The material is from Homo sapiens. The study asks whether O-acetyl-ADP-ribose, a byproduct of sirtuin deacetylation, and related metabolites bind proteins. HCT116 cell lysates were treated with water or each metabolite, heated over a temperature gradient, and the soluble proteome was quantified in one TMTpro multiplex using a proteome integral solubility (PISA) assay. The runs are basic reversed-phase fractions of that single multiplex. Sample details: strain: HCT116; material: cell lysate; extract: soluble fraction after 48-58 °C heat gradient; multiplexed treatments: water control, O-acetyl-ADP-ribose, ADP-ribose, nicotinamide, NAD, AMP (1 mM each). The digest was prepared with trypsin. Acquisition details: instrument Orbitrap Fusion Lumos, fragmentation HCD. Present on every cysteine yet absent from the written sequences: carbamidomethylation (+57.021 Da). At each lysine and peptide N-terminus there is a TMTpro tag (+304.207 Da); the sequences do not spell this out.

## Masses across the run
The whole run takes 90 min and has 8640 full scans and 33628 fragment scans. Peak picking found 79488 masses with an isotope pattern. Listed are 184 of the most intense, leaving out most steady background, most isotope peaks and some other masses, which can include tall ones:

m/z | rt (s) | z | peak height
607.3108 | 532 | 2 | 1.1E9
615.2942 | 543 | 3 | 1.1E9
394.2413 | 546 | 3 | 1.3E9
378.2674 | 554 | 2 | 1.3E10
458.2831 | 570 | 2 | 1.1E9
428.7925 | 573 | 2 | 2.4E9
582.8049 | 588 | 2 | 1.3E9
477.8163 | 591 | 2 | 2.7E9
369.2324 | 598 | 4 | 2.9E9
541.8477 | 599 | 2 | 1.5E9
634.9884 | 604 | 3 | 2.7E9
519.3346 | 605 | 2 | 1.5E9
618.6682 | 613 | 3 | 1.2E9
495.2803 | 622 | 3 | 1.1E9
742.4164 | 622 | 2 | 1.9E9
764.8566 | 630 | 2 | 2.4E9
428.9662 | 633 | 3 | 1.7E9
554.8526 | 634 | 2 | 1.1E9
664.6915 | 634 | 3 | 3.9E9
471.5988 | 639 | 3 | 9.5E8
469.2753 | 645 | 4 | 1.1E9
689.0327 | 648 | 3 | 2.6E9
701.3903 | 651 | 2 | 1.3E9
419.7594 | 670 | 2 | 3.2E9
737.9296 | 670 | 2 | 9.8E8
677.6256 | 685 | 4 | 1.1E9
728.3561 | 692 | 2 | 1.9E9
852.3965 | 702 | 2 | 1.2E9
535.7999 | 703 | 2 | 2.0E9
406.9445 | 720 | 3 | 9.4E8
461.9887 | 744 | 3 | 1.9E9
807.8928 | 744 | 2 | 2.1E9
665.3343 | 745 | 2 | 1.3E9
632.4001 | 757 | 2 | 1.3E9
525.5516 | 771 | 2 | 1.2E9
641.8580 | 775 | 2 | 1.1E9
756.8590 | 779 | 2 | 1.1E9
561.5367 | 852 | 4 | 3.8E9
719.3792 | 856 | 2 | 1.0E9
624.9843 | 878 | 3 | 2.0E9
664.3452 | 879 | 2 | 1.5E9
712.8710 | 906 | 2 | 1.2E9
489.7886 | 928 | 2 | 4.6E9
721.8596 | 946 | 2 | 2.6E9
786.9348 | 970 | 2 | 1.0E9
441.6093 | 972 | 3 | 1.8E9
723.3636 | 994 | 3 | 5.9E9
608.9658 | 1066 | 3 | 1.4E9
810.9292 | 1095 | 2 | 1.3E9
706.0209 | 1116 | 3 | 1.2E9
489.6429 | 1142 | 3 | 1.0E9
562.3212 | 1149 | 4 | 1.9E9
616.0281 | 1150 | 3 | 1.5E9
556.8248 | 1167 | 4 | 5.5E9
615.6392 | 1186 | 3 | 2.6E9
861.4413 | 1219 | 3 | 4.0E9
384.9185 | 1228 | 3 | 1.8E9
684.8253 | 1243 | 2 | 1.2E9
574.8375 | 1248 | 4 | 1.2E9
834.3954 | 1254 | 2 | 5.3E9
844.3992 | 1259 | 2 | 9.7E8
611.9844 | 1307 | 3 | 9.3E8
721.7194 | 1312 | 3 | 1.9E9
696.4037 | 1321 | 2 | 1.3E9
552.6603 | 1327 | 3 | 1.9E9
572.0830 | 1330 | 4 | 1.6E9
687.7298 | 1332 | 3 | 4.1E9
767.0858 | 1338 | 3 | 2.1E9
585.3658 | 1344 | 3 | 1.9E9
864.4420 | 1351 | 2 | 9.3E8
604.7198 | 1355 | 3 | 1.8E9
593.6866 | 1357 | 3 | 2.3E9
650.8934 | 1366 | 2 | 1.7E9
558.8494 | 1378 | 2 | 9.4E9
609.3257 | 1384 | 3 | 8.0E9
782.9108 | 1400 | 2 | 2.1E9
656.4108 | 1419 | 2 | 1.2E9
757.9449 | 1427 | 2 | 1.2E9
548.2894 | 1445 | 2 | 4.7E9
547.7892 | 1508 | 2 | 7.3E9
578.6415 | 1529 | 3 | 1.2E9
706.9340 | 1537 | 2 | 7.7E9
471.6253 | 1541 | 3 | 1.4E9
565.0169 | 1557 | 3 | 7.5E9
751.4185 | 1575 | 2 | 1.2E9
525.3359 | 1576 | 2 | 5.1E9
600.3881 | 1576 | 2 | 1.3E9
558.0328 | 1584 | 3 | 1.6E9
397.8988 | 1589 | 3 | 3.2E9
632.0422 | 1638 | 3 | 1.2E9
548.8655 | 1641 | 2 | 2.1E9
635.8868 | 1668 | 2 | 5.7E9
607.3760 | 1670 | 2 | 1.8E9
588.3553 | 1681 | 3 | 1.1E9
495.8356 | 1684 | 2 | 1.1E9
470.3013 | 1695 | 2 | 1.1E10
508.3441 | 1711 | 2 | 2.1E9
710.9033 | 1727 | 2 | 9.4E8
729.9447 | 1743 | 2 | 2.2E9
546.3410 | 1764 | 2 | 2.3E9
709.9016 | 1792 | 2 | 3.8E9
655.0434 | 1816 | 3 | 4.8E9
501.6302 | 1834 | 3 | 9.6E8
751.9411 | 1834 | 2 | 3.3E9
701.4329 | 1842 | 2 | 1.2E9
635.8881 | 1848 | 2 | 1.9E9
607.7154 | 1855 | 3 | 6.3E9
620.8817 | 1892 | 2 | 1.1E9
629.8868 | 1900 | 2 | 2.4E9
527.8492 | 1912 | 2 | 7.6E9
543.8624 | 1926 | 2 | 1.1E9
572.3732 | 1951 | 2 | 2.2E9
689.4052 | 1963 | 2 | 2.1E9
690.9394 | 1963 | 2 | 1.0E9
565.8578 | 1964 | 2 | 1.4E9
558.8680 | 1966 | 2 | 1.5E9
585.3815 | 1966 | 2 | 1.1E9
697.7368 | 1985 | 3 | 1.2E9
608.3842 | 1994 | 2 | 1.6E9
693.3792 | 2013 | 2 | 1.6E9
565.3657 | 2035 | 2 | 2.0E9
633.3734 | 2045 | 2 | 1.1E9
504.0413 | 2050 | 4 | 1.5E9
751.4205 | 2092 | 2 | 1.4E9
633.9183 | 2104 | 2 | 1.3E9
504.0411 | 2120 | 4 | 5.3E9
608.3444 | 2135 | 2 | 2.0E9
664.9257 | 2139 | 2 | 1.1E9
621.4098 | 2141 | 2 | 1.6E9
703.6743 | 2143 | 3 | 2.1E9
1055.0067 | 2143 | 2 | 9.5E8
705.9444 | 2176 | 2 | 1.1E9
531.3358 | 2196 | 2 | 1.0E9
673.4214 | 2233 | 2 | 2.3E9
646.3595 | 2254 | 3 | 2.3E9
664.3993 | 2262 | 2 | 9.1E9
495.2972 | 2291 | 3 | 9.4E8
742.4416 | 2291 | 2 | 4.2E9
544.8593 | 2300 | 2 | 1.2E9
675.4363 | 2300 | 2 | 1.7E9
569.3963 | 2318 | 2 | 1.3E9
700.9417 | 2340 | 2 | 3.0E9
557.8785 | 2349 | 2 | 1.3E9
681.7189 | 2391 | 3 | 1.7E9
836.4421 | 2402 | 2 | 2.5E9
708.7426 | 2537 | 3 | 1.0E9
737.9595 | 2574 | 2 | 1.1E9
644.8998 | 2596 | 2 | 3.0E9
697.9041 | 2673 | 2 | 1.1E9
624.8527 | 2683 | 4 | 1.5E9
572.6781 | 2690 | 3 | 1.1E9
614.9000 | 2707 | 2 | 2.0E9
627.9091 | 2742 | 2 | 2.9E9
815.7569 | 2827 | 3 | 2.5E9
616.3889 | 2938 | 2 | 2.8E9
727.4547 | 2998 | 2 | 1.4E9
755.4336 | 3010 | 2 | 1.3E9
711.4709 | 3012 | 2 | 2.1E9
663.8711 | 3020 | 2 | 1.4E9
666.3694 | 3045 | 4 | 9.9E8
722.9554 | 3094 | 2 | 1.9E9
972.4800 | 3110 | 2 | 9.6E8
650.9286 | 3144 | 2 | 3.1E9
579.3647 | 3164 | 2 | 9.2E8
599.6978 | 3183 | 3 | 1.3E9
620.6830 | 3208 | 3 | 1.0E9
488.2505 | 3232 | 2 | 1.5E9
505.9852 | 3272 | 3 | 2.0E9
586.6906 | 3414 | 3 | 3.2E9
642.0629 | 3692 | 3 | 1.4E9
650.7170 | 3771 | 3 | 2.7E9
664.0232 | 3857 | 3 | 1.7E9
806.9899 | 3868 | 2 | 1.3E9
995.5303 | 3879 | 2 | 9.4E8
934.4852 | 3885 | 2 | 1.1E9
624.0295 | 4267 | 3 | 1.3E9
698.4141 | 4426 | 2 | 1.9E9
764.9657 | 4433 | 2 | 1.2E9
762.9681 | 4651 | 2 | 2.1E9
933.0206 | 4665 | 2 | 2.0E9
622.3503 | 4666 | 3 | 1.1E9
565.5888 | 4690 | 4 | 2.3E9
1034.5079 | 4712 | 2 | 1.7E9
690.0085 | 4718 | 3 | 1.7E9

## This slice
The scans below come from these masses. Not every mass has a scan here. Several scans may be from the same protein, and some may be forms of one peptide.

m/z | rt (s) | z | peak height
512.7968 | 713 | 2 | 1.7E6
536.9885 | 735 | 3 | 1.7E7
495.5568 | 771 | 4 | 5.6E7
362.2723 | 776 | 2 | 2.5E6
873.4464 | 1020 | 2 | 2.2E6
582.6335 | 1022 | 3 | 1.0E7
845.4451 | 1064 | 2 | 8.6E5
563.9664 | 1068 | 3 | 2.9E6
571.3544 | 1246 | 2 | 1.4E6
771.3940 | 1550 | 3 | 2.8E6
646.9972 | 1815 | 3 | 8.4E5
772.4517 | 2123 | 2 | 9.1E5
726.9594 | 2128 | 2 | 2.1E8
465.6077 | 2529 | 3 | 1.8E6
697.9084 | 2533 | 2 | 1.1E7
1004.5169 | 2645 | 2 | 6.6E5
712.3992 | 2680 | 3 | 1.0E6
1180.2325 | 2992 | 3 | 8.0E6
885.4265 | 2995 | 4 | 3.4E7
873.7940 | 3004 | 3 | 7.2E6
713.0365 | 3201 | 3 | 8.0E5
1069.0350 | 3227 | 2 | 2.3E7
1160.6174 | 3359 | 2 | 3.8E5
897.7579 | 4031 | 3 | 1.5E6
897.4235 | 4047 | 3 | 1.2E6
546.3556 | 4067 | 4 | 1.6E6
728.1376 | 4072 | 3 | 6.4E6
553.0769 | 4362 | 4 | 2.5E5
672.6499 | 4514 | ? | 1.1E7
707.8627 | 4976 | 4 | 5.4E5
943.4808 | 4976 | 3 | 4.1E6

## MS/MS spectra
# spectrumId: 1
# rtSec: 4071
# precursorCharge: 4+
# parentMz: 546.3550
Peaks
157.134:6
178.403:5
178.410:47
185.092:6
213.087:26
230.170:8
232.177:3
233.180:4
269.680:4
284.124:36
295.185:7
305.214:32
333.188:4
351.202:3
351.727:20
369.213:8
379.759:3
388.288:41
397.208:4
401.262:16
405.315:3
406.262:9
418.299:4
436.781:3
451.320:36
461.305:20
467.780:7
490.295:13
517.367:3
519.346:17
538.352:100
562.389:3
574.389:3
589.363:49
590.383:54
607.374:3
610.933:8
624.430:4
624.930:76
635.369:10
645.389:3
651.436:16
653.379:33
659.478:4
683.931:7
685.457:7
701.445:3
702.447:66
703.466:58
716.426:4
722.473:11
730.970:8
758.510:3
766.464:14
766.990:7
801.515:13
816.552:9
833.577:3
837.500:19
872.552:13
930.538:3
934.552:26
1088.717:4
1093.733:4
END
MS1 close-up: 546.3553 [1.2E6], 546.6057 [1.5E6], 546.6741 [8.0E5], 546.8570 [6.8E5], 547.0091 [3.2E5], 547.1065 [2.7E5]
Ion assignments: 451.320 [y1 +K], 538.352 [y2 +S], 269.680 [y2++], 651.436 [y3 +I], 722.473 [y4 +A], 837.500 [y5 +D], 934.552 [y6 +P], 467.780 [y6++], 683.931 [y7++ +K], 406.262 [b1 +T], 519.346 [b2 +L], 590.383 [b3 +A], 703.466 [b4 +L], 816.552 [b5 +I], 624.930 [b6++ +K], 730.970 [b8++ +PD], 685.457 [b4-H2O], 562.389 [a3], 185.092 [internal-PD-CO], 213.087 [internal-PD], 284.124 [internal-PDA], 397.208 [internal-PDAI], 645.389 [internal-KPD], 659.478 [internal-LIK], 716.426 [internal-KPDA], 305.214 [tag ion]
Candidates, best first:
1. TLALIKPDAISK (prob. 99%)
Protein: Nucleoside diphosphate kinase homolog 7 (NME7, Q9Y5B8)

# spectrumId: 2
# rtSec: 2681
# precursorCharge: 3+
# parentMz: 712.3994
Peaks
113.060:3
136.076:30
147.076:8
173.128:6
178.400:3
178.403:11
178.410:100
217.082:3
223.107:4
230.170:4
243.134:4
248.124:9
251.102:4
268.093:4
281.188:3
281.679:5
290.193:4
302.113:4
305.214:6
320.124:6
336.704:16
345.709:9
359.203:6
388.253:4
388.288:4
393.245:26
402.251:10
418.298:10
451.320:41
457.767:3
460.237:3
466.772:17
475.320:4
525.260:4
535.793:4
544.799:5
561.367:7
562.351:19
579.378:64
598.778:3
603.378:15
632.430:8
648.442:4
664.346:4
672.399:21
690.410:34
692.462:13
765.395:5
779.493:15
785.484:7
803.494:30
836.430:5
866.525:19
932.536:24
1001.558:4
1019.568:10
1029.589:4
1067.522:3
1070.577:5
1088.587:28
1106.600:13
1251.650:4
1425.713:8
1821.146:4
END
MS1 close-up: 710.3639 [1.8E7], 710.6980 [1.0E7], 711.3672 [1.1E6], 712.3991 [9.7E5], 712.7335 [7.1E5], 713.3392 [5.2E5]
Ion assignments: 451.320 [y1 +K], 579.378 [y2 +Q], 290.193 [y2++], 692.462 [y3 +I], 779.493 [y4 +S], 866.525 [y5 +S], 1029.589 [y6 +Y], 418.298 [b1 +L], 475.320 [b2 +G], 603.378 [b3 +Q], 690.410 [b4 +S], 803.494 [b5 +I], 932.536 [b6 +E], 1019.568 [b7 +S], 1106.600 [b8 +S], 561.367 [y2-H2O], 562.351 [y2-NH3], 281.679 [y2-NH3++], 672.399 [b4-H2O], 785.484 [b5-H2O], 1001.558 [b7-H2O], 1088.587 [b8-H2O], 1251.650 [b9-H2O], 1425.713 [b11-H2O], 217.082 [internal-ES], 223.107 [internal-SY-CO], 243.134 [internal-IE], 251.102 [internal-SY], 136.076 [imm(Y)], 305.214 [tag ion]
Candidates, best first:
1. LGQSIESSYSSIQK (prob. 99%)
Protein: Anaphase-promoting complex subunit 4 (ANAPC4, Q9UJX5)

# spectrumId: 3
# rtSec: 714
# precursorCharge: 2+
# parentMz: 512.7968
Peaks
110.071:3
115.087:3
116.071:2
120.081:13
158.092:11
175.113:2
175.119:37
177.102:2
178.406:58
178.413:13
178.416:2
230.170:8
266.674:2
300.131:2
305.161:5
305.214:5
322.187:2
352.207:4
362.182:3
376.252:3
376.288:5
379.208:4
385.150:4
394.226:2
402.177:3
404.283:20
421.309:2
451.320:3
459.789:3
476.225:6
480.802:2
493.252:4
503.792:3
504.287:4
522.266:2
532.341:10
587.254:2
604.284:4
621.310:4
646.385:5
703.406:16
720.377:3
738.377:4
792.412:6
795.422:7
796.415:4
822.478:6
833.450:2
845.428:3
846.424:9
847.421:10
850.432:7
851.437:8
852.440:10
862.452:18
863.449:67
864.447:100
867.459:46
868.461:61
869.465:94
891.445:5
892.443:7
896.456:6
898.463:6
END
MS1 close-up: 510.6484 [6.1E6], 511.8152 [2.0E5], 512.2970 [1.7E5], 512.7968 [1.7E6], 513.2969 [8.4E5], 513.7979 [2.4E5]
Ion assignments: 175.119 [y1 +R], 322.187 [y2 +F], 379.208 [y3 +G], 493.252 [y4 +N], 621.310 [y6 +AG], 404.283 [b1 +V], 532.341 [b3 +AG], 646.385 [b4 +N], 703.406 [b5 +G], 158.092 [y1-NH3], 305.161 [y2-NH3], 362.182 [y3-NH3], 476.225 [y4-NH3], 604.284 [y6-NH3], 833.450 [b6-NH3], 376.288 [a1], 503.792 [parent-H2O++], 504.287 [parent-NH3++], 300.131 [internal-AGNG], 120.081 [imm(F)], 305.214 [tag ion]
Candidates, best first:
1. VAGNGFR (prob. 98%)
Protein: Anaphase-promoting complex subunit 4 (ANAPC4, Q9UJX5)

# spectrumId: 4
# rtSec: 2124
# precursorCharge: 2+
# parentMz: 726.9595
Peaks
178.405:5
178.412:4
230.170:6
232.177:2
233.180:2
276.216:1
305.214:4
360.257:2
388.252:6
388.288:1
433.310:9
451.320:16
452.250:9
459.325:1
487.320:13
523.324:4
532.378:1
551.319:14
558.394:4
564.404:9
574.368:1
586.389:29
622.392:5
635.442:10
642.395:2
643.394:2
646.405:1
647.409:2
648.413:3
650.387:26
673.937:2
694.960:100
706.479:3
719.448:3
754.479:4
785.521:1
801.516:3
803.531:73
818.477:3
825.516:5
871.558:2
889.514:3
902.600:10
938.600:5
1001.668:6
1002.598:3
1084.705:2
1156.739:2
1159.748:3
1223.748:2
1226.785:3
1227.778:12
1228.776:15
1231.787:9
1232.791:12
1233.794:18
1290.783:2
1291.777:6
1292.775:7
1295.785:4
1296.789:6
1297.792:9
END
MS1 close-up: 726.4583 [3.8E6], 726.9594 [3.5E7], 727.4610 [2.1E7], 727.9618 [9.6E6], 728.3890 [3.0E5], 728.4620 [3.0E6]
Ion assignments: 451.320 [y1 +K], 564.404 [y2 +L], 635.442 [y3 +A], 706.479 [y4 +A], 803.531 [y5 +P], 902.600 [y6 +V], 1001.668 [y7 +V], 452.250 [b1 +M(+15.99)], 551.319 [b2 +V], 650.387 [b3 +V], 818.477 [b5 +PA], 889.514 [b6 +A], 1002.598 [b7 +L], 433.310 [y1-H2O], 487.320 [b2-CH4SO], 586.389 [b3-CH4SO], 754.479 [b5-CH4SO], 825.516 [b6-CH4SO], 938.600 [b7-CH4SO], 523.324 [a2], 622.392 [a3], 694.960 [parent-CH4SO++], 305.214 [tag ion]
Candidates, best first:
1. M(+15.99)VVPAALK (prob. 99%)
Protein: Large ribosomal subunit protein uL13 (RPL13A, P40429) (or a close relative)

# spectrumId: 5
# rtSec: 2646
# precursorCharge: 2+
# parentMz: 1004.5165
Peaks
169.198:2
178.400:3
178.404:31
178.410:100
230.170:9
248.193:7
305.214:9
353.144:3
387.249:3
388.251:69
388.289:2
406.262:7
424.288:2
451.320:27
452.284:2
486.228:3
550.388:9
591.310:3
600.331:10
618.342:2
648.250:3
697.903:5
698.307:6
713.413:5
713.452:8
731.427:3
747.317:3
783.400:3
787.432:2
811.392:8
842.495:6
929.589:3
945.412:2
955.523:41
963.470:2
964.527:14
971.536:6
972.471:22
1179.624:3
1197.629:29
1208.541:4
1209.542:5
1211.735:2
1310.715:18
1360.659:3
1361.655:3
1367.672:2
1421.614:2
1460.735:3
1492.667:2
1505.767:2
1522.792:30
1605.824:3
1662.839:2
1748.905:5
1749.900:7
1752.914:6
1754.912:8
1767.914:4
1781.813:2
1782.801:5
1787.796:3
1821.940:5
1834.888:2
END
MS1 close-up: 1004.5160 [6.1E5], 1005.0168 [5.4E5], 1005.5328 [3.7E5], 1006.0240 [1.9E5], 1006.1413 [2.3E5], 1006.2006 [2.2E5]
Ion assignments: 451.320 [y1 +K], 550.388 [y2 +V], 713.452 [y3 +Y], 842.495 [y4 +E], 971.536 [y5 +E], 1197.629 [y7 +PE], 1310.715 [y8 +L], 1522.792 [y10 +PD], 486.228 [b1 +T(+79.97)], 698.307 [b3 +PD], 811.392 [b4 +L], 1179.624 [y7-H2O], 1505.767 [y10-NH3], 600.331 [b3-H3PO4], 713.413 [b4-H3PO4], 1360.659 [b9-H3PO4], 783.400 [a4], 955.523 [parent-H3PO4++], 648.250 [internal-PEEEY], 747.317 [internal-PEEEYV], 305.214 [tag ion], 1361.655 [b9-H3PO4 isotope]
Candidates, best first:
1. T(+79.97)PDLPEEEYVK (prob. 99%)
Protein: Telomeric repeat-binding factor 2-interacting protein 1 (TERF2IP, Q9NYB0)

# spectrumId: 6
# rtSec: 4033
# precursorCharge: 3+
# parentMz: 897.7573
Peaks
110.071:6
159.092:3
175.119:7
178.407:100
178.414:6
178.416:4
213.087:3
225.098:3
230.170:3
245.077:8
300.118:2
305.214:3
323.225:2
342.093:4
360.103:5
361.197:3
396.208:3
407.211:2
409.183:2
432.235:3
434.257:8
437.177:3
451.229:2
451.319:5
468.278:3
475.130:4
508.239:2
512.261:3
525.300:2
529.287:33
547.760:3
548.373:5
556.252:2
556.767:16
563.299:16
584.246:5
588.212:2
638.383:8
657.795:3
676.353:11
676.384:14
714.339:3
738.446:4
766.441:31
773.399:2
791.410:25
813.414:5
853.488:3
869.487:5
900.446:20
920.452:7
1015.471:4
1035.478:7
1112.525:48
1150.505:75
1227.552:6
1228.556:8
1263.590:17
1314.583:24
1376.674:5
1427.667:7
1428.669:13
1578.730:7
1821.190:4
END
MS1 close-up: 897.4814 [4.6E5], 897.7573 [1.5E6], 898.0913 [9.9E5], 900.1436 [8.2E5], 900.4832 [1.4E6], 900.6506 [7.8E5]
Ion assignments: 175.119 [y1 +R], 361.197 [y2 +W], 432.235 [y3 +A], 529.287 [y4 +P], 676.353 [y5 +F], 813.414 [y6 +H], 407.211 [y6++], 900.446 [y7 +S], 1015.471 [y8 +D], 508.239 [y8++], 1112.525 [y9 +P], 556.767 [y9++], 1227.552 [y10 +D], 1314.583 [y11 +S], 657.795 [y11++], 1427.667 [y12 +I], 714.339 [y12++], 434.257 [b1 +E], 563.299 [b2 +E], 676.384 [b3 +L], 791.410 [b4 +D], 920.452 [b5 +E], 1035.478 [b6 +D], 1150.505 [b7 +D], 1263.590 [b8 +I], 1376.674 [b9 +I], 1578.730 [b11 +SD], 512.261 [y4-NH3], 547.760 [y9-H2O++], 773.399 [b4-H2O], 213.087 [internal-DP], 225.098 [internal-SH], 245.077 [internal-DE], 300.118 [internal-SDP], 342.093 [internal-DED-H2O], 360.103 [internal-DED], 437.177 [internal-PDSH], 475.130 [internal-DEDD], 584.246 [internal-PDSHF], 110.071 [imm(H)], 159.092 [imm(W)], 305.214 [tag ion], 1228.556 [y10 isotope], 1428.669 [y12 isotope]
Candidates, best first:
1. EELDEDDIISDPDSHFPAWR as its M+1 isotope (prob. 99%)
Protein: Putative RNA polymerase II subunit B1 CTD phosphatase RPAP2 (RPAP2, Q8IXW5)

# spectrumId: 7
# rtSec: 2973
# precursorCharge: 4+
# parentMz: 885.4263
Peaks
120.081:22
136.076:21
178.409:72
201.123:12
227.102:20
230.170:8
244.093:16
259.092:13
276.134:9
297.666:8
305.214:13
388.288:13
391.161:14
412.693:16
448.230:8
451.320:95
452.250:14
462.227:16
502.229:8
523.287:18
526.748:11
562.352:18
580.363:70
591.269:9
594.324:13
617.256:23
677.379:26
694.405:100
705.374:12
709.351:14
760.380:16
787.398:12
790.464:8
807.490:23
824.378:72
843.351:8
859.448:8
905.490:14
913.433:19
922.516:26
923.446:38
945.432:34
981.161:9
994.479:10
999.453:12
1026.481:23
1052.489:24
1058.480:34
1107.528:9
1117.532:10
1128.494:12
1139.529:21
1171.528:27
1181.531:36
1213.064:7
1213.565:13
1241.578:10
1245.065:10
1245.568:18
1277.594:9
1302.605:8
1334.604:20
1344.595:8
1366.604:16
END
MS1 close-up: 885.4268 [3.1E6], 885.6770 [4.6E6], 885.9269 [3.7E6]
Ion assignments: 451.320 [y1 +K], 580.363 [y2 +E], 694.405 [y3 +N], 807.490 [y4 +L], 922.516 [y5 +D], 452.250 [b1 +M(+15.99)], 523.287 [b2 +A], 594.324 [b3 +A], 709.351 [b4 +D], 824.378 [b5 +D], 923.446 [b6 +V], 1052.489 [b7 +E], 1181.531 [b8 +E], 1344.595 [b9 +Y], 945.432 [b13++], 1058.480 [b15++ +PE], 1171.528 [b17++ +PE], 1245.065 [b18++ +F], 1366.604 [b20++ +QD], 562.352 [y2-H2O], 677.379 [y3-NH3], 790.464 [y4-NH3], 905.490 [y5-NH3], 760.380 [b5-CH4SO], 859.448 [b6-CH4SO], 1117.532 [b8-CH4SO], 227.102 [internal-PE], 244.093 [internal-QD], 259.092 [internal-EE], 276.134 [internal-FQ], 391.161 [internal-FQD], 502.229 [internal-PEFQ], 617.256 [internal-PEFQD], 120.081 [imm(F)], 136.076 [imm(Y)], 305.214 [tag ion], 1245.568 [b18++ isotope]
Candidates, best first:
1. M(+15.99)AADDVEEYM(+15.99)IERPEPEFQDLNEK (prob. 99%)
Protein: Programmed cell death protein 10 (PDCD10, Q9BUL8)

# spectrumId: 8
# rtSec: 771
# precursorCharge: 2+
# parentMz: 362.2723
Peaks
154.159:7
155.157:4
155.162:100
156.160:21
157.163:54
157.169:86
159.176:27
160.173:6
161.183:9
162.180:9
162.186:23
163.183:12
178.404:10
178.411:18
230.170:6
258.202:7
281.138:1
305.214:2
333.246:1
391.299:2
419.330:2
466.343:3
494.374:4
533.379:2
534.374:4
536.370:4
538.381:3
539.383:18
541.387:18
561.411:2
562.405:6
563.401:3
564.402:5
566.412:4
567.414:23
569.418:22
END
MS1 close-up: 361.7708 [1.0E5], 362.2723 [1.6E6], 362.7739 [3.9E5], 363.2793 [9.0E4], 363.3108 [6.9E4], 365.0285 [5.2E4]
Ion assignments: -
Candidates, best first: no confident match

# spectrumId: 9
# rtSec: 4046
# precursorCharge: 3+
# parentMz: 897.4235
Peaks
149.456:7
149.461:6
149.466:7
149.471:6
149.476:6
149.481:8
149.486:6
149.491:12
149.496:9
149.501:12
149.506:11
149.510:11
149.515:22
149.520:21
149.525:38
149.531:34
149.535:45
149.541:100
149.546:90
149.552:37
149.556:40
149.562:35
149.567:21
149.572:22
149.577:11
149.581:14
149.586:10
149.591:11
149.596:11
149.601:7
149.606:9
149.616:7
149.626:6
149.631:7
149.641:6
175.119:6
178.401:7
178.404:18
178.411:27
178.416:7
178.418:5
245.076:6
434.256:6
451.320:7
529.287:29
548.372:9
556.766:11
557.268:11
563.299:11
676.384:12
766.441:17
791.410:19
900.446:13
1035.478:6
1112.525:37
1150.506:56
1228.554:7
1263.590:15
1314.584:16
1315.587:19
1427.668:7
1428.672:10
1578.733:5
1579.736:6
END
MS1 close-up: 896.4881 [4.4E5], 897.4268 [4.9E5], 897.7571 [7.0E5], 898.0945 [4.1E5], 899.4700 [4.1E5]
Ion assignments: 175.119 [y1 +R], 529.287 [y4 +PAW], 900.446 [y7 +SHF], 1112.525 [y9 +PD], 556.766 [y9++], 1314.584 [y11 +SD], 1427.668 [y12 +I], 434.256 [b1 +E], 563.299 [b2 +E], 676.384 [b3 +L], 791.410 [b4 +D], 1035.478 [b6 +ED], 1150.506 [b7 +D], 1263.590 [b8 +I], 1578.733 [b11 +ISD], 557.268 [y9++ isotope], 1315.587 [y11 isotope], 1428.672 [y12 isotope], 1579.736 [b11 isotope]
Candidates, best first:
1. EELDEDDIISDPDSHFPAWR (prob. 99%)
Protein: Putative RNA polymerase II subunit B1 CTD phosphatase RPAP2 (RPAP2, Q8IXW5)

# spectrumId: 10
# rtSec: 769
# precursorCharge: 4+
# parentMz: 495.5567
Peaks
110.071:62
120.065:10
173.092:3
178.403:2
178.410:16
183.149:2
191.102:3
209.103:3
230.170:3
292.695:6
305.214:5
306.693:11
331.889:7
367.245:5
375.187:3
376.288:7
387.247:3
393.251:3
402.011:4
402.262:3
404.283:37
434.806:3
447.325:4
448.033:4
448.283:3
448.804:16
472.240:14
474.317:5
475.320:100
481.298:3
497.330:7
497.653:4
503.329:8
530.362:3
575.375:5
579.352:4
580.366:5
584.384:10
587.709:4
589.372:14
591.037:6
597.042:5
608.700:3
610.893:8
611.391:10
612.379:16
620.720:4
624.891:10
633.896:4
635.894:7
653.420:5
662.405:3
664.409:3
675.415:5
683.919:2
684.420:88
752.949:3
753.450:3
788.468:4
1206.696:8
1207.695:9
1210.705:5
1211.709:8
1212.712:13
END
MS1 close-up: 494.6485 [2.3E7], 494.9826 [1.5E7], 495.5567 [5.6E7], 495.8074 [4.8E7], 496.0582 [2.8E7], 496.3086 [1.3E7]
Ion assignments: 120.065 [y1 +T], 191.102 [y2 +A], 375.187 [y4 +PS], 472.240 [y5 +P], 579.352 [y8++ +RPK], 635.894 [y9++ +I], 684.420 [y10++ +P], 752.949 [y11++ +H], 788.468 [y12++ +A], 404.283 [b1 +V], 475.320 [b2 +A], 612.379 [b3 +H], 306.693 [b3++], 503.329 [b8+++], 597.042 [b11+++ +PPS], 620.720 [b12+++ +A], 173.092 [y2-H2O], 675.415 [y10-H2O++], 481.298 [b6-NH3++], 376.288 [a1], 447.325 [a2], 584.384 [a3], 209.103 [internal-AH], 367.245 [internal-PIR], 530.362 [internal-PK], 110.071 [imm(H)], 305.214 [tag ion], 753.450 [y11++ isotope]
Candidates, best first:
1. VAHPIRPKPPSAT (prob. 99%)
Protein: Pre-mRNA-processing factor 19 (PRPF19, Q9UMS4)

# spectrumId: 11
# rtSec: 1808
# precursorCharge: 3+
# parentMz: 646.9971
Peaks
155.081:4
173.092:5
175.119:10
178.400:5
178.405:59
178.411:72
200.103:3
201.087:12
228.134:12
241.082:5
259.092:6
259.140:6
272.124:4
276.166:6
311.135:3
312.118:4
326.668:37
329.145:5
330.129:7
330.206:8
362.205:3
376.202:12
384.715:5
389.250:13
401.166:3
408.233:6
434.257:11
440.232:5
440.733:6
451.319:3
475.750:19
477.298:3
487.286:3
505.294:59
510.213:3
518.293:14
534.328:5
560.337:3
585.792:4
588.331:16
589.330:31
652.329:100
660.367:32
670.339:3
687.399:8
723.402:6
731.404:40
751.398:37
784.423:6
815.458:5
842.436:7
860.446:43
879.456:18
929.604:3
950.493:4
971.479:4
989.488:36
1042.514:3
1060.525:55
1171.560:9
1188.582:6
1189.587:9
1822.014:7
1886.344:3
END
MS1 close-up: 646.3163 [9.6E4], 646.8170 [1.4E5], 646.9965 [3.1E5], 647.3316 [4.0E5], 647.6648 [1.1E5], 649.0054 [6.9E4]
Ion assignments: 175.119 [y1 +R], 276.166 [y2 +T], 389.250 [y3 +I], 518.293 [y4 +E], 589.330 [y5 +A], 660.367 [y6 +A], 731.404 [y7 +A], 860.446 [y8 +E], 989.488 [y9 +E], 1060.525 [y10 +A], 1188.582 [y11 +Q], 434.257 [b1 +E], 505.294 [b2 +A], 652.329 [b3 +M(+15.99)], 751.398 [b4 +V], 879.456 [b5 +Q], 950.493 [b6 +A], 259.140 [y2-NH3], 842.436 [y8-H2O], 971.479 [y9-H2O], 1042.514 [y10-H2O], 1171.560 [y11-NH3], 585.792 [y11-H2O++], 487.286 [b2-H2O], 588.331 [b3-CH4SO], 687.399 [b4-CH4SO], 815.458 [b5-CH4SO], 477.298 [a2], 723.402 [a4], 173.092 [internal-AE-CO], 200.103 [internal-QA], 201.087 [internal-AE], 228.134 [internal-VQ], 241.082 [internal-EE-H2O], 259.092 [internal-EE], 272.124 [internal-EAA], 311.135 [internal-QAE-H2O], 312.118 [internal-AEE-H2O], 329.145 [internal-QAE], 330.129 [internal-AEE], 401.166 [internal-AEEA]
Candidates, best first:
1. EAM(+15.99)VQAEEAAAEITR (prob. 99%)
Protein: Nucleolar protein 56 (NOP56, O00567)

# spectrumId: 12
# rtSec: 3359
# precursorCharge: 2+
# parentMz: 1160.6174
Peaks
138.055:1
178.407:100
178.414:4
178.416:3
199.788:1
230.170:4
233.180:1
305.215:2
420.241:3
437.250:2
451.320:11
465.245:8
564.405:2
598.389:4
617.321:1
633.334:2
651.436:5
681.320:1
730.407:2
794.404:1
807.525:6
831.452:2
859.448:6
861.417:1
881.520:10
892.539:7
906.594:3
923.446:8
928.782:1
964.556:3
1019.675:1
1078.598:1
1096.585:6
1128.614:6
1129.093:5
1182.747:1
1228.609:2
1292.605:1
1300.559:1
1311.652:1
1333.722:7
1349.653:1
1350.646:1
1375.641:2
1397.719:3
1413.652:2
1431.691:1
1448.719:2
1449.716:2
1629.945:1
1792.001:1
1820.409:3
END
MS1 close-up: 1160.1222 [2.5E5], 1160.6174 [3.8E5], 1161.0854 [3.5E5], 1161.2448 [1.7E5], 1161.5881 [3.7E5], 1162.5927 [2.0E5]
Ion assignments: 451.320 [y1 +K], 564.405 [y2 +I], 651.436 [y3 +S], 807.525 [y5 +GV], 906.594 [y6 +V], 1019.675 [y7 +L], 1182.747 [y8 +Y], 465.245 [b1 +C], 633.334 [b3 +PA], 861.417 [b5 +NN], 1300.559 [b8 +M(+15.99)EY], 1413.652 [b9 +L], 1349.653 [b9-CH4SO], 1448.719 [b10-CH4SO], 437.250 [a1], 305.215 [tag ion], 1350.646 [b9-CH4SO isotope], 1449.716 [b10-CH4SO isotope]
Candidates, best first:
1. CPANNM(+15.99)EYLVGVSIK as its M+1 isotope (prob. 99%)
Protein: Intermembrane lipid transfer protein VPS13C (VPS13C, Q709C8)

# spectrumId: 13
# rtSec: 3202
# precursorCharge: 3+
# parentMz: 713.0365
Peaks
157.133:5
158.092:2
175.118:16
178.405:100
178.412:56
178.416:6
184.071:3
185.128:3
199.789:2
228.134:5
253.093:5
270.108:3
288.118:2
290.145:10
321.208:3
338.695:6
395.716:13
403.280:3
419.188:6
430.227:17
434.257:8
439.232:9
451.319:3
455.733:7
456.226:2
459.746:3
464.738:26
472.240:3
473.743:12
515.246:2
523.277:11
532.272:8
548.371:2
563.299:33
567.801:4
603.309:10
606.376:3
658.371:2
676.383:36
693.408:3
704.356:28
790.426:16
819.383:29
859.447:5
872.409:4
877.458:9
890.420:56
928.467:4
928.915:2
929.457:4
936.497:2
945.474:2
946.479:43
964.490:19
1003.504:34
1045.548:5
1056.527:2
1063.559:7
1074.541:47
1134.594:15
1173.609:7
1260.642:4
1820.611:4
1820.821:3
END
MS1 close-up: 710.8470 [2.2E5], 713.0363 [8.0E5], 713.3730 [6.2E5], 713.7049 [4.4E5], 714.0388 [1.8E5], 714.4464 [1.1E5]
Ion assignments: 175.118 [y1 +R], 290.145 [y2 +D], 419.188 [y3 +E], 532.272 [y4 +L], 603.309 [y5 +A], 704.356 [y6 +T], 819.383 [y7 +D], 890.420 [y8 +A], 1003.504 [y9 +I], 1074.541 [y10 +A], 1173.609 [y11 +V], 1260.642 [y12 +S], 434.257 [b1 +E], 563.299 [b2 +E], 676.383 [b3 +L], 790.426 [b4 +N], 877.458 [b5 +S], 964.490 [b6 +S], 1063.559 [b7 +V], 1134.594 [b8 +A], 158.092 [y1-NH3], 515.246 [y4-NH3], 872.409 [y8-H2O], 1056.527 [y10-H2O], 658.371 [b3-H2O], 859.447 [b5-H2O], 946.479 [b6-H2O], 1045.548 [b7-H2O], 936.497 [a6], 157.133 [internal-AI-CO], 185.128 [internal-AI], 228.134 [internal-LN], 270.108 [internal-ADT-H2O], 288.118 [internal-ADT]
Candidates, best first:
1. EELNSSVAIADTALEDR (prob. 99%)
Protein: S1 RNA-binding domain-containing protein 1 (SRBD1, Q8N5C6)

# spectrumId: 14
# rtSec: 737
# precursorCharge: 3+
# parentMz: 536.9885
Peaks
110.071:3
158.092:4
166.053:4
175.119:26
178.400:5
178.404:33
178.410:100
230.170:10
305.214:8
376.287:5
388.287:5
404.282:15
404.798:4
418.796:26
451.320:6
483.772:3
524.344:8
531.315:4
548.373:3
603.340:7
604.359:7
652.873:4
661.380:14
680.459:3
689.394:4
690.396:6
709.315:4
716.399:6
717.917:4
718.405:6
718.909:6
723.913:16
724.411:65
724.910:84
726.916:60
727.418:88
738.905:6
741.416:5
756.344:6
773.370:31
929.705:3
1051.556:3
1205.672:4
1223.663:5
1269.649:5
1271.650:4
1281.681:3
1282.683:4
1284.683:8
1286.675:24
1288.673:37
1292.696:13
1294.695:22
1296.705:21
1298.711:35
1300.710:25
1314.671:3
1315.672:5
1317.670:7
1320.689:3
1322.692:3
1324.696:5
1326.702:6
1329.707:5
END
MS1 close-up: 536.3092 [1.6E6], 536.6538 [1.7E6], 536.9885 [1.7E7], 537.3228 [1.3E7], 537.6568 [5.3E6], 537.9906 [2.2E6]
Ion assignments: 175.119 [y1 +R], 773.370 [y6], 1205.672 [y7 +K], 603.340 [y7++], 404.282 [b1 +V], 418.796 [b2++ +K], 524.344 [b4++ +PN], 604.359 [b5++ +C], 661.380 [b6++ +N], 717.917 [b7++ +L], 158.092 [y1-NH3], 756.344 [y6-NH3], 376.287 [a1], 531.315 [parent-NH3+++], 305.214 [tag ion]
Candidates, best first:
1. VKPNCNLR (prob. 99%)
Protein: Intermembrane lipid transfer protein VPS13C (VPS13C, Q709C8)

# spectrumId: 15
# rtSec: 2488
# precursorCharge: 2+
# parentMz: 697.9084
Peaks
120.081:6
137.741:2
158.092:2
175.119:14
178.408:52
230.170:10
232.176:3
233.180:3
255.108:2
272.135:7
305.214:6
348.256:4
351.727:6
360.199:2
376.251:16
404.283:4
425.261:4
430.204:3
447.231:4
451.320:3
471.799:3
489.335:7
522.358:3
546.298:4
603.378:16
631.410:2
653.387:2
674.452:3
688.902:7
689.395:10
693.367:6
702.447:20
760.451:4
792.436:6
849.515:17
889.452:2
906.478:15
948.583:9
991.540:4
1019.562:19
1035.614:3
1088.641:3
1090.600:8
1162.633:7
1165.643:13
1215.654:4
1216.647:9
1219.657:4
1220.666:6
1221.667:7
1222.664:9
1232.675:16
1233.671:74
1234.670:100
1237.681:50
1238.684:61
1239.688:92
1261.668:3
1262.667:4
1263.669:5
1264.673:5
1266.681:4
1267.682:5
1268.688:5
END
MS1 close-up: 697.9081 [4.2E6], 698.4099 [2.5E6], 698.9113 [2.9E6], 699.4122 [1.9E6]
Ion assignments: 175.119 [y1 +R], 360.199 [y3 +AN], 447.231 [y4 +S], 546.298 [y5 +V], 693.367 [y6 +F], 792.436 [y7 +V], 906.478 [y8 +N], 1019.562 [y9 +I], 376.251 [b1 +A], 489.335 [b2 +I], 603.378 [b3 +N], 702.447 [b4 +V], 849.515 [b5 +F], 948.583 [b6 +V], 1035.614 [b7 +S], 158.092 [y1-NH3], 272.135 [y2-NH3], 430.204 [y4-NH3], 889.452 [y8-NH3], 1088.641 [b8-H2O], 348.256 [a1], 674.452 [a4], 688.902 [parent-H2O++], 689.395 [parent-NH3++], 120.081 [imm(F)], 305.214 [tag ion]
Candidates, best first:
1. AINVFVSANR (prob. 99%)
Protein: Programmed cell death protein 10 (PDCD10, Q9BUL8)

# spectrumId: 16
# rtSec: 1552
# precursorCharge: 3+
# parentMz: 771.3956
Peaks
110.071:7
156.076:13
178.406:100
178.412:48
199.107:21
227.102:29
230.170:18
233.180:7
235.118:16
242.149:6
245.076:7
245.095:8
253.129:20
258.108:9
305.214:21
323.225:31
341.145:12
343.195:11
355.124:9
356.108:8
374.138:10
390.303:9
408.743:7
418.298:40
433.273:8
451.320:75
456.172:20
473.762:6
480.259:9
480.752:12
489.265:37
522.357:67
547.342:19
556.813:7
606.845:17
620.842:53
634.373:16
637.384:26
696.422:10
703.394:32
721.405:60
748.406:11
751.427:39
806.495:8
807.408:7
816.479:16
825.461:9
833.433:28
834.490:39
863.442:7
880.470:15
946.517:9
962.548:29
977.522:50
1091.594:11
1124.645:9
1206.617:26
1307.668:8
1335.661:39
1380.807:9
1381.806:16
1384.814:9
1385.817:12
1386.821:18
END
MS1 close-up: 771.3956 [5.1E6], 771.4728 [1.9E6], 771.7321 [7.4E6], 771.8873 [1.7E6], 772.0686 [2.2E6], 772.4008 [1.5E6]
Ion assignments: 451.320 [y1 +K], 522.357 [y2 +A], 637.384 [y3 +D], 751.427 [y4 +N], 880.470 [y5 +E], 977.522 [y6 +P], 489.265 [y6++], 418.298 [b1 +I], 547.342 [b2 +E], 634.373 [b3 +S], 721.405 [b4 +S], 834.490 [b5 +L], 962.548 [b6 +Q], 1091.594 [b7 +E], 1206.617 [b8 +D], 1335.661 [b9 +E], 863.442 [y5-NH3], 480.259 [y6-H2O++], 480.752 [y6-NH3++], 703.394 [b4-H2O], 816.479 [b5-H2O], 390.303 [a1], 806.495 [a5], 1307.668 [a9], 199.107 [internal-EP-CO], 227.102 [internal-EP], 242.149 [internal-LQ], 245.076 [internal-ED], 258.108 [internal-QE], 341.145 [internal-PEN], 456.172 [internal-PEND], 305.214 [tag ion]
Candidates, best first:
1. IESSLQEDEPENDAK (prob. 99%)
Protein: Complex I assembly factor TIMMDC1, mitochondrial (TIMMDC1, Q9NPL8)
Probable co-eluting peptide: AGEAAELQDAEVESSAK/3 at m/z 771.74, with 433.273 [b2], 696.422 [y4], 825.461 [y5], 833.433 [b6], 946.517 [b7]

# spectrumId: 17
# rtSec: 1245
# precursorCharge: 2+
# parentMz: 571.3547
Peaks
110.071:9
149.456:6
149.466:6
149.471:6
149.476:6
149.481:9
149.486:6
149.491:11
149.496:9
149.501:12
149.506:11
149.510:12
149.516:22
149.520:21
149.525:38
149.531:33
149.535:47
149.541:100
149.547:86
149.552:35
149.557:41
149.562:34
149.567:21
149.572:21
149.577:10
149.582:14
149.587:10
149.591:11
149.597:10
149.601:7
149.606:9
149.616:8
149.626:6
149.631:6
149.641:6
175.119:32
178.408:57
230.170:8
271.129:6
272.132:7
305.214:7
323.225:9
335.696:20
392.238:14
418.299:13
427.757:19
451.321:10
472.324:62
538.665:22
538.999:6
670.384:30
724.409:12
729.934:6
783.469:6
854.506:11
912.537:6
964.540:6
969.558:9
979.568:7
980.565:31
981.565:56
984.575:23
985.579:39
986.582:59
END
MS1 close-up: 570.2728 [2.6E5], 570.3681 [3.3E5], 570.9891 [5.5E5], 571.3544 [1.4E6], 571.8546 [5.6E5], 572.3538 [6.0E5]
Ion assignments: 175.119 [y1 +R], 472.324 [y4 +LAL], 724.409 [y6 +HD], 418.299 [b1 +I], 670.384 [b3 +HD], 783.469 [b4 +L], 392.238 [b4++], 854.506 [b5 +A], 427.757 [b5++], 110.071 [imm(H)], 305.214 [tag ion]
Candidates, best first:
1. IHDLALR (prob. 90%)
Protein: Putative RNA-binding protein Luc7-like 1 (LUC7L, Q9NQ29)

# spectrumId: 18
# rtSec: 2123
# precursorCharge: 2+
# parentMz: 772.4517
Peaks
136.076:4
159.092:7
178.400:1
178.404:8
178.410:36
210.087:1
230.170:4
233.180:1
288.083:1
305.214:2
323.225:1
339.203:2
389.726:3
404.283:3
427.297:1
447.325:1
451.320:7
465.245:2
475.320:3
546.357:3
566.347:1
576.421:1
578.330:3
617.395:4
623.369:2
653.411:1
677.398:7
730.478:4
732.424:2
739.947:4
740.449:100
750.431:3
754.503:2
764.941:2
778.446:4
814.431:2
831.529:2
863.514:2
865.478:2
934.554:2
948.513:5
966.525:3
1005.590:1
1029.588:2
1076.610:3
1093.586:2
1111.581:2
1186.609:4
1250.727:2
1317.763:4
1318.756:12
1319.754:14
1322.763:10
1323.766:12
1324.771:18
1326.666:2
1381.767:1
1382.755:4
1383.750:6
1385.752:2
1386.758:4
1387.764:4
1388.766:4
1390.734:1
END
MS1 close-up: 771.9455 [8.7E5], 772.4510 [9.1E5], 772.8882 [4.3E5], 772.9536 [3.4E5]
Ion assignments: 451.320 [y1 +K], 566.347 [y2 +D], 814.431 [y4 +TM(+15.99)], 475.320 [b2 +GL], 546.357 [b3 +A], 617.395 [b4 +A], 730.478 [b5 +I], 831.529 [b6 +T], 1093.586 [b8 +M(+15.99)D], 750.431 [y4-CH4SO], 863.514 [y5-CH4SO], 934.554 [y6-CH4SO], 1005.590 [y7-CH4SO], 1029.588 [b8-CH4SO], 447.325 [a2], 305.214 [tag ion]
Candidates, best first:
1. GLAAITM(+15.99)DK (prob. 90%)
Protein: Intermembrane lipid transfer protein VPS13C (VPS13C, Q709C8)

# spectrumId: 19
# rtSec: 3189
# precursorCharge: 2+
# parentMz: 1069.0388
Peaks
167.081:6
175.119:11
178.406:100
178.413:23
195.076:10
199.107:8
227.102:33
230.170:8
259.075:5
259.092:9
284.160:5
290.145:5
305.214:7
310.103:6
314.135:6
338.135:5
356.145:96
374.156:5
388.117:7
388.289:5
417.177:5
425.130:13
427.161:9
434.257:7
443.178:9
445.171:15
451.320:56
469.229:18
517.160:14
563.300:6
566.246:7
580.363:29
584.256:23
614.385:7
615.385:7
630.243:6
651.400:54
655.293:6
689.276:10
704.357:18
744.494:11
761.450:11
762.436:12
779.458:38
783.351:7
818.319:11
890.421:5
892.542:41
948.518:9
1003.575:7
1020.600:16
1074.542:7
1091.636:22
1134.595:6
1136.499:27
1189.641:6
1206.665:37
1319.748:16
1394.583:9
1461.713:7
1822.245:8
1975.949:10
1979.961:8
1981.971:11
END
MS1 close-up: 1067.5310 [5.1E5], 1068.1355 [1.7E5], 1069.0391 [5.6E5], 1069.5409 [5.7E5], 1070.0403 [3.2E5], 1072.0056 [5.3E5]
The same neutral mass as scan 13, in a different charge state and at about the same time. Recurring here: scan 13's b1, b2, b8, y1, y2, y6, y8 and y10.
Ion assignments: 175.119 [y1 +R], 290.145 [y2 +D], 704.357 [y6], 890.421 [y8 +AD], 1074.542 [y10 +AI], 1461.713 [y14], 434.257 [b1 +E], 563.300 [b2 +E], 1134.595 [b8], 305.214 [tag ion]
Candidates, best first:
1. EELNSSVAIADTALEDR (prob. 85%)
Protein: S1 RNA-binding domain-containing protein 1 (SRBD1, Q8N5C6)

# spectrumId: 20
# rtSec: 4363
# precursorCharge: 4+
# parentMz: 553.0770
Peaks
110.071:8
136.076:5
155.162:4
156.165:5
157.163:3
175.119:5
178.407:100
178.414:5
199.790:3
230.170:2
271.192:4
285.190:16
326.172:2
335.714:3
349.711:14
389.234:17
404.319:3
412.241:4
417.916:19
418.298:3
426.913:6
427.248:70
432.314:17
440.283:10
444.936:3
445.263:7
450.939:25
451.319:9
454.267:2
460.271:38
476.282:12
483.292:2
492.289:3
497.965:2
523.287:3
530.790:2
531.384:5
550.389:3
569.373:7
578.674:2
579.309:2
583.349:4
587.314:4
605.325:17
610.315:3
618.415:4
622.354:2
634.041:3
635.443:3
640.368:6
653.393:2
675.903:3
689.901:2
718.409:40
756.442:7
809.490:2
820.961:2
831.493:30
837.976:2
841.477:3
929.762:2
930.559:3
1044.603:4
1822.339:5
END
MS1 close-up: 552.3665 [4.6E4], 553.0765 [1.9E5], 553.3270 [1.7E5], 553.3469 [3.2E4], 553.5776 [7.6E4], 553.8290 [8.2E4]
Ion assignments: -
Candidates, best first: unassigned

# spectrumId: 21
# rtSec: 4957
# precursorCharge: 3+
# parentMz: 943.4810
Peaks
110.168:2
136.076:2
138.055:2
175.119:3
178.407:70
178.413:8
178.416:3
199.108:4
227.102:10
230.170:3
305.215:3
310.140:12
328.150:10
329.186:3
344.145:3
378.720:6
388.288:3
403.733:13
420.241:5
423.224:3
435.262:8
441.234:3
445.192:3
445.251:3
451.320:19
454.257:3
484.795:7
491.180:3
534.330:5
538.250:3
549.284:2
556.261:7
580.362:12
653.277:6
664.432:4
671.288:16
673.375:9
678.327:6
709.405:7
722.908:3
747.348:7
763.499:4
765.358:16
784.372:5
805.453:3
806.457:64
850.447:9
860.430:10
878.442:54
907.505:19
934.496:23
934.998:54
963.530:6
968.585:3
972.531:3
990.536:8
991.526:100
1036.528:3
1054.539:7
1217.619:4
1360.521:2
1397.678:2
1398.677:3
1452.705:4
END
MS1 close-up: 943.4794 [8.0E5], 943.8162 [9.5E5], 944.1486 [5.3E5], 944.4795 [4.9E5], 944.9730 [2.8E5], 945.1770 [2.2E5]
Ion assignments: 451.320 [y1 +K], 580.362 [y2 +E], 709.405 [y3 +E], 806.457 [y4 +P], 403.733 [y4++], 907.505 [y5 +T], 454.257 [y5++], 1054.539 [y6 +M(+15.99)], 1397.678 [y9 +DDL], 420.241 [b1 +D], 549.284 [b2 +E], 678.327 [b3 +E], 765.358 [b4 +S], 878.442 [b5 +L], 991.526 [b6 +I], 1217.619 [b8 +PE], 445.251 [y5-H2O++], 990.536 [y6-CH4SO], 1036.528 [y6-H2O], 747.348 [b4-H2O], 860.430 [b5-H2O], 850.447 [a5], 963.530 [a6], 199.108 [internal-TP], 227.102 [internal-PE], 310.140 [internal-PET-H2O], 328.150 [internal-PET], 344.145 [internal-IDD], 441.234 [internal-IPET], 445.192 [internal-TIDD], 491.180 [internal-DDLM(+15.99)], 556.261 [internal-PETID], 671.288 [internal-PETIDD], 305.215 [tag ion], 1398.677 [y9 isotope]
Candidates, best first:
1. DEESLIPETIDDLM(+15.99)TPEEK (prob. 99%)
Protein: Intermembrane lipid transfer protein VPS13C (VPS13C, Q709C8)

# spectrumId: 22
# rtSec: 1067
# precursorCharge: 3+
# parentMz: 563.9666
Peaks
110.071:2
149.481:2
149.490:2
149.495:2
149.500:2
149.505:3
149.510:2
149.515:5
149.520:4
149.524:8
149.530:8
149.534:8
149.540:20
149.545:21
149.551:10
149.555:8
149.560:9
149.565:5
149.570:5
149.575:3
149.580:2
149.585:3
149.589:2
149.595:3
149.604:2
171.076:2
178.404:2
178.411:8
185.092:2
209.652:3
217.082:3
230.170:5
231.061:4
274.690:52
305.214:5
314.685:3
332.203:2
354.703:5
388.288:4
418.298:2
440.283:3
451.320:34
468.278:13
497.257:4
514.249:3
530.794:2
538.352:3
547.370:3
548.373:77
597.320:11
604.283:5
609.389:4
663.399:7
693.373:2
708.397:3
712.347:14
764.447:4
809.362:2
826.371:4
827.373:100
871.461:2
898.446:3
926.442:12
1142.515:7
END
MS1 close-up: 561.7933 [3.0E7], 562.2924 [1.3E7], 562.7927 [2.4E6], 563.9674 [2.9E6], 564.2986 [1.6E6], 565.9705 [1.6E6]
Ion assignments: 451.320 [y1 +K], 548.373 [y2 +P], 274.690 [y2++], 663.399 [y3 +D], 332.203 [y3++], 764.447 [y4 +T], 468.278 [b1 +Y], 597.320 [b2 +E], 712.347 [b3 +D], 827.373 [b4 +D], 926.442 [b5 +V], 1142.515 [b7 +TD], 809.362 [b4-H2O], 440.283 [a1], 898.446 [a5], 217.082 [internal-TD], 231.061 [internal-DD], 305.214 [tag ion]
Candidates, best first:
1. YEDDVTDPK (prob. 99%)
Protein: Intermembrane lipid transfer protein VPS13C (VPS13C, Q709C8)

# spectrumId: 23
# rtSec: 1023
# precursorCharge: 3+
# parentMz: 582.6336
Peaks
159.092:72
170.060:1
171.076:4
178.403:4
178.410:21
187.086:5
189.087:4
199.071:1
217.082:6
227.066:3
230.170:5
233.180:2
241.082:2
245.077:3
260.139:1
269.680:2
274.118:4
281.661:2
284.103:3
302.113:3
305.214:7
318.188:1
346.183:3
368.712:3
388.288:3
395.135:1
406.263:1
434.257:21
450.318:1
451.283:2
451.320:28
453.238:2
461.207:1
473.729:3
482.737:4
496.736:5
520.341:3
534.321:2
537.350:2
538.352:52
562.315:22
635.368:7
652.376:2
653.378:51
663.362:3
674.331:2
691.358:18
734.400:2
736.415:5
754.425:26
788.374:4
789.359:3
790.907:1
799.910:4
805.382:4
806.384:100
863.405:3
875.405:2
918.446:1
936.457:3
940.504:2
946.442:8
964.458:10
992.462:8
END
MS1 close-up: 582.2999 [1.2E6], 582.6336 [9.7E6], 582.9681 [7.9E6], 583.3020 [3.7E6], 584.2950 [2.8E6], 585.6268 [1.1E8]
Ion assignments: 451.320 [y1 +K], 538.352 [y2 +S], 269.680 [y2++], 653.378 [y3 +D], 754.425 [y4 +T], 940.504 [y5 +W], 434.257 [b1 +E], 562.315 [b2 +Q], 691.358 [b3 +E], 806.384 [b4 +D], 992.462 [b5 +W], 520.341 [y2-H2O], 635.368 [y3-H2O], 318.188 [y3-H2O++], 736.415 [y4-H2O], 368.712 [y4-H2O++], 674.331 [b3-NH3], 788.374 [b4-H2O], 789.359 [b4-NH3], 406.263 [a1], 534.321 [a2], 663.362 [a3], 189.087 [internal-TD-CO], 199.071 [internal-TD-H2O], 217.082 [internal-TD], 227.066 [internal-ED-H2O], 245.077 [internal-ED], 274.118 [internal-DW-CO], 302.113 [internal-DW], 159.092 [imm(W)], 305.214 [tag ion]
Candidates, best first:
1. EQEDWTDSK (prob. 99%)
Protein: Intermembrane lipid transfer protein VPS13C (VPS13C, Q709C8)

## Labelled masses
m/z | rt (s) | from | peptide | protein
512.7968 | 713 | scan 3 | VAGNGFR | ANAPC4
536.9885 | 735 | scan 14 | VKPNCNLR | VPS13C
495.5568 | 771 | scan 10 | VAHPIRPKPPSAT | PRPF19
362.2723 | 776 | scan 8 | unknown | -
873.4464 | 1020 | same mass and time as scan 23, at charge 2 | EQEDWTDSK | VPS13C
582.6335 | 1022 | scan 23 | EQEDWTDSK | VPS13C
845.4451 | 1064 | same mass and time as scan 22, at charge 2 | YEDDVTDPK | VPS13C
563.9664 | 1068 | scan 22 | YEDDVTDPK | VPS13C
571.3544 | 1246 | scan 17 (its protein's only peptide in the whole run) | IHDLALR | LUC7L (rests on one peptide)
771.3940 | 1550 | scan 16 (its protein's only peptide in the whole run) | IESSLQEDEPENDAK | TIMMDC1 (rests on one peptide)
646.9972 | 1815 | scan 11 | EAM(+15.99)VQAEEAAAEITR | NOP56
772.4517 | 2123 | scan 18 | GLAAITM(+15.99)DK | VPS13C
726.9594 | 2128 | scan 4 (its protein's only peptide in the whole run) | M(+15.99)VVPAALK | RPL13A (or a close relative) (rests on one peptide)
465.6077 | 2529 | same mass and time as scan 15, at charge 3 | AINVFVSANR | PDCD10
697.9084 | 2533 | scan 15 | AINVFVSANR | PDCD10
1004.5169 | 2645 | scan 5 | T(+79.97)PDLPEEEYVK | TERF2IP
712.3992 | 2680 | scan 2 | LGQSIESSYSSIQK | ANAPC4
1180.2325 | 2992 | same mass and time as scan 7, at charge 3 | M(+15.99)AADDVEEYM(+15.99)IERPEPEFQDLNEK | PDCD10
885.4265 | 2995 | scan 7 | M(+15.99)AADDVEEYM(+15.99)IERPEPEFQDLNEK | PDCD10
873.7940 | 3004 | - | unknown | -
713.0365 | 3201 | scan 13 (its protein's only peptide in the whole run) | EELNSSVAIADTALEDR | SRBD1 (rests on one peptide)
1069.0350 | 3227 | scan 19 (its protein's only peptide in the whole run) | EELNSSVAIADTALEDR | SRBD1 (rests on one peptide)
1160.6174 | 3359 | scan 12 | CPANNM(+15.99)EYLVGVSIK as its M+1 isotope | VPS13C
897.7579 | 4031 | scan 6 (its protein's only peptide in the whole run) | EELDEDDIISDPDSHFPAWR as its M+1 isotope | RPAP2 (rests on one peptide)
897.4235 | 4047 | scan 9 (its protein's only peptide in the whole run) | EELDEDDIISDPDSHFPAWR | RPAP2 (rests on one peptide)
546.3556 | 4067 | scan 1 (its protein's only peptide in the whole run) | TLALIKPDAISK | NME7 (rests on one peptide)
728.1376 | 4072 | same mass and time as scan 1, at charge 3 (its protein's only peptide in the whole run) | TLALIKPDAISK | NME7 (rests on one peptide)
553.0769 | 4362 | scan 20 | unknown | -
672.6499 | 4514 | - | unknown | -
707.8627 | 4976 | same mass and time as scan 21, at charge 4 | DEESLIPETIDDLM(+15.99)TPEEK | VPS13C
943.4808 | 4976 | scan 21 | DEESLIPETIDDLM(+15.99)TPEEK | VPS13C

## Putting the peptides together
- Scans 2 and 3: 2 peptides of Anaphase-promoting complex subunit 4 (ANAPC4, Q9UJX5). These scans cover residues 333-346 and 722-728 of its 808 residues.
- Scans 7 and 15: 2 peptides of Programmed cell death protein 10 (PDCD10, Q9BUL8). These scans cover residues 83-106 and 187-196 of its 212 residues.
- Scans 12, 14, 18, 21, 22 and 23: 6 peptides of Intermembrane lipid transfer protein VPS13C (VPS13C, Q709C8). These scans cover residues 205-213, 487-505, 1919-1927, 2436-2443, 2842-2856 and 3488-3496 of its 3753 residues.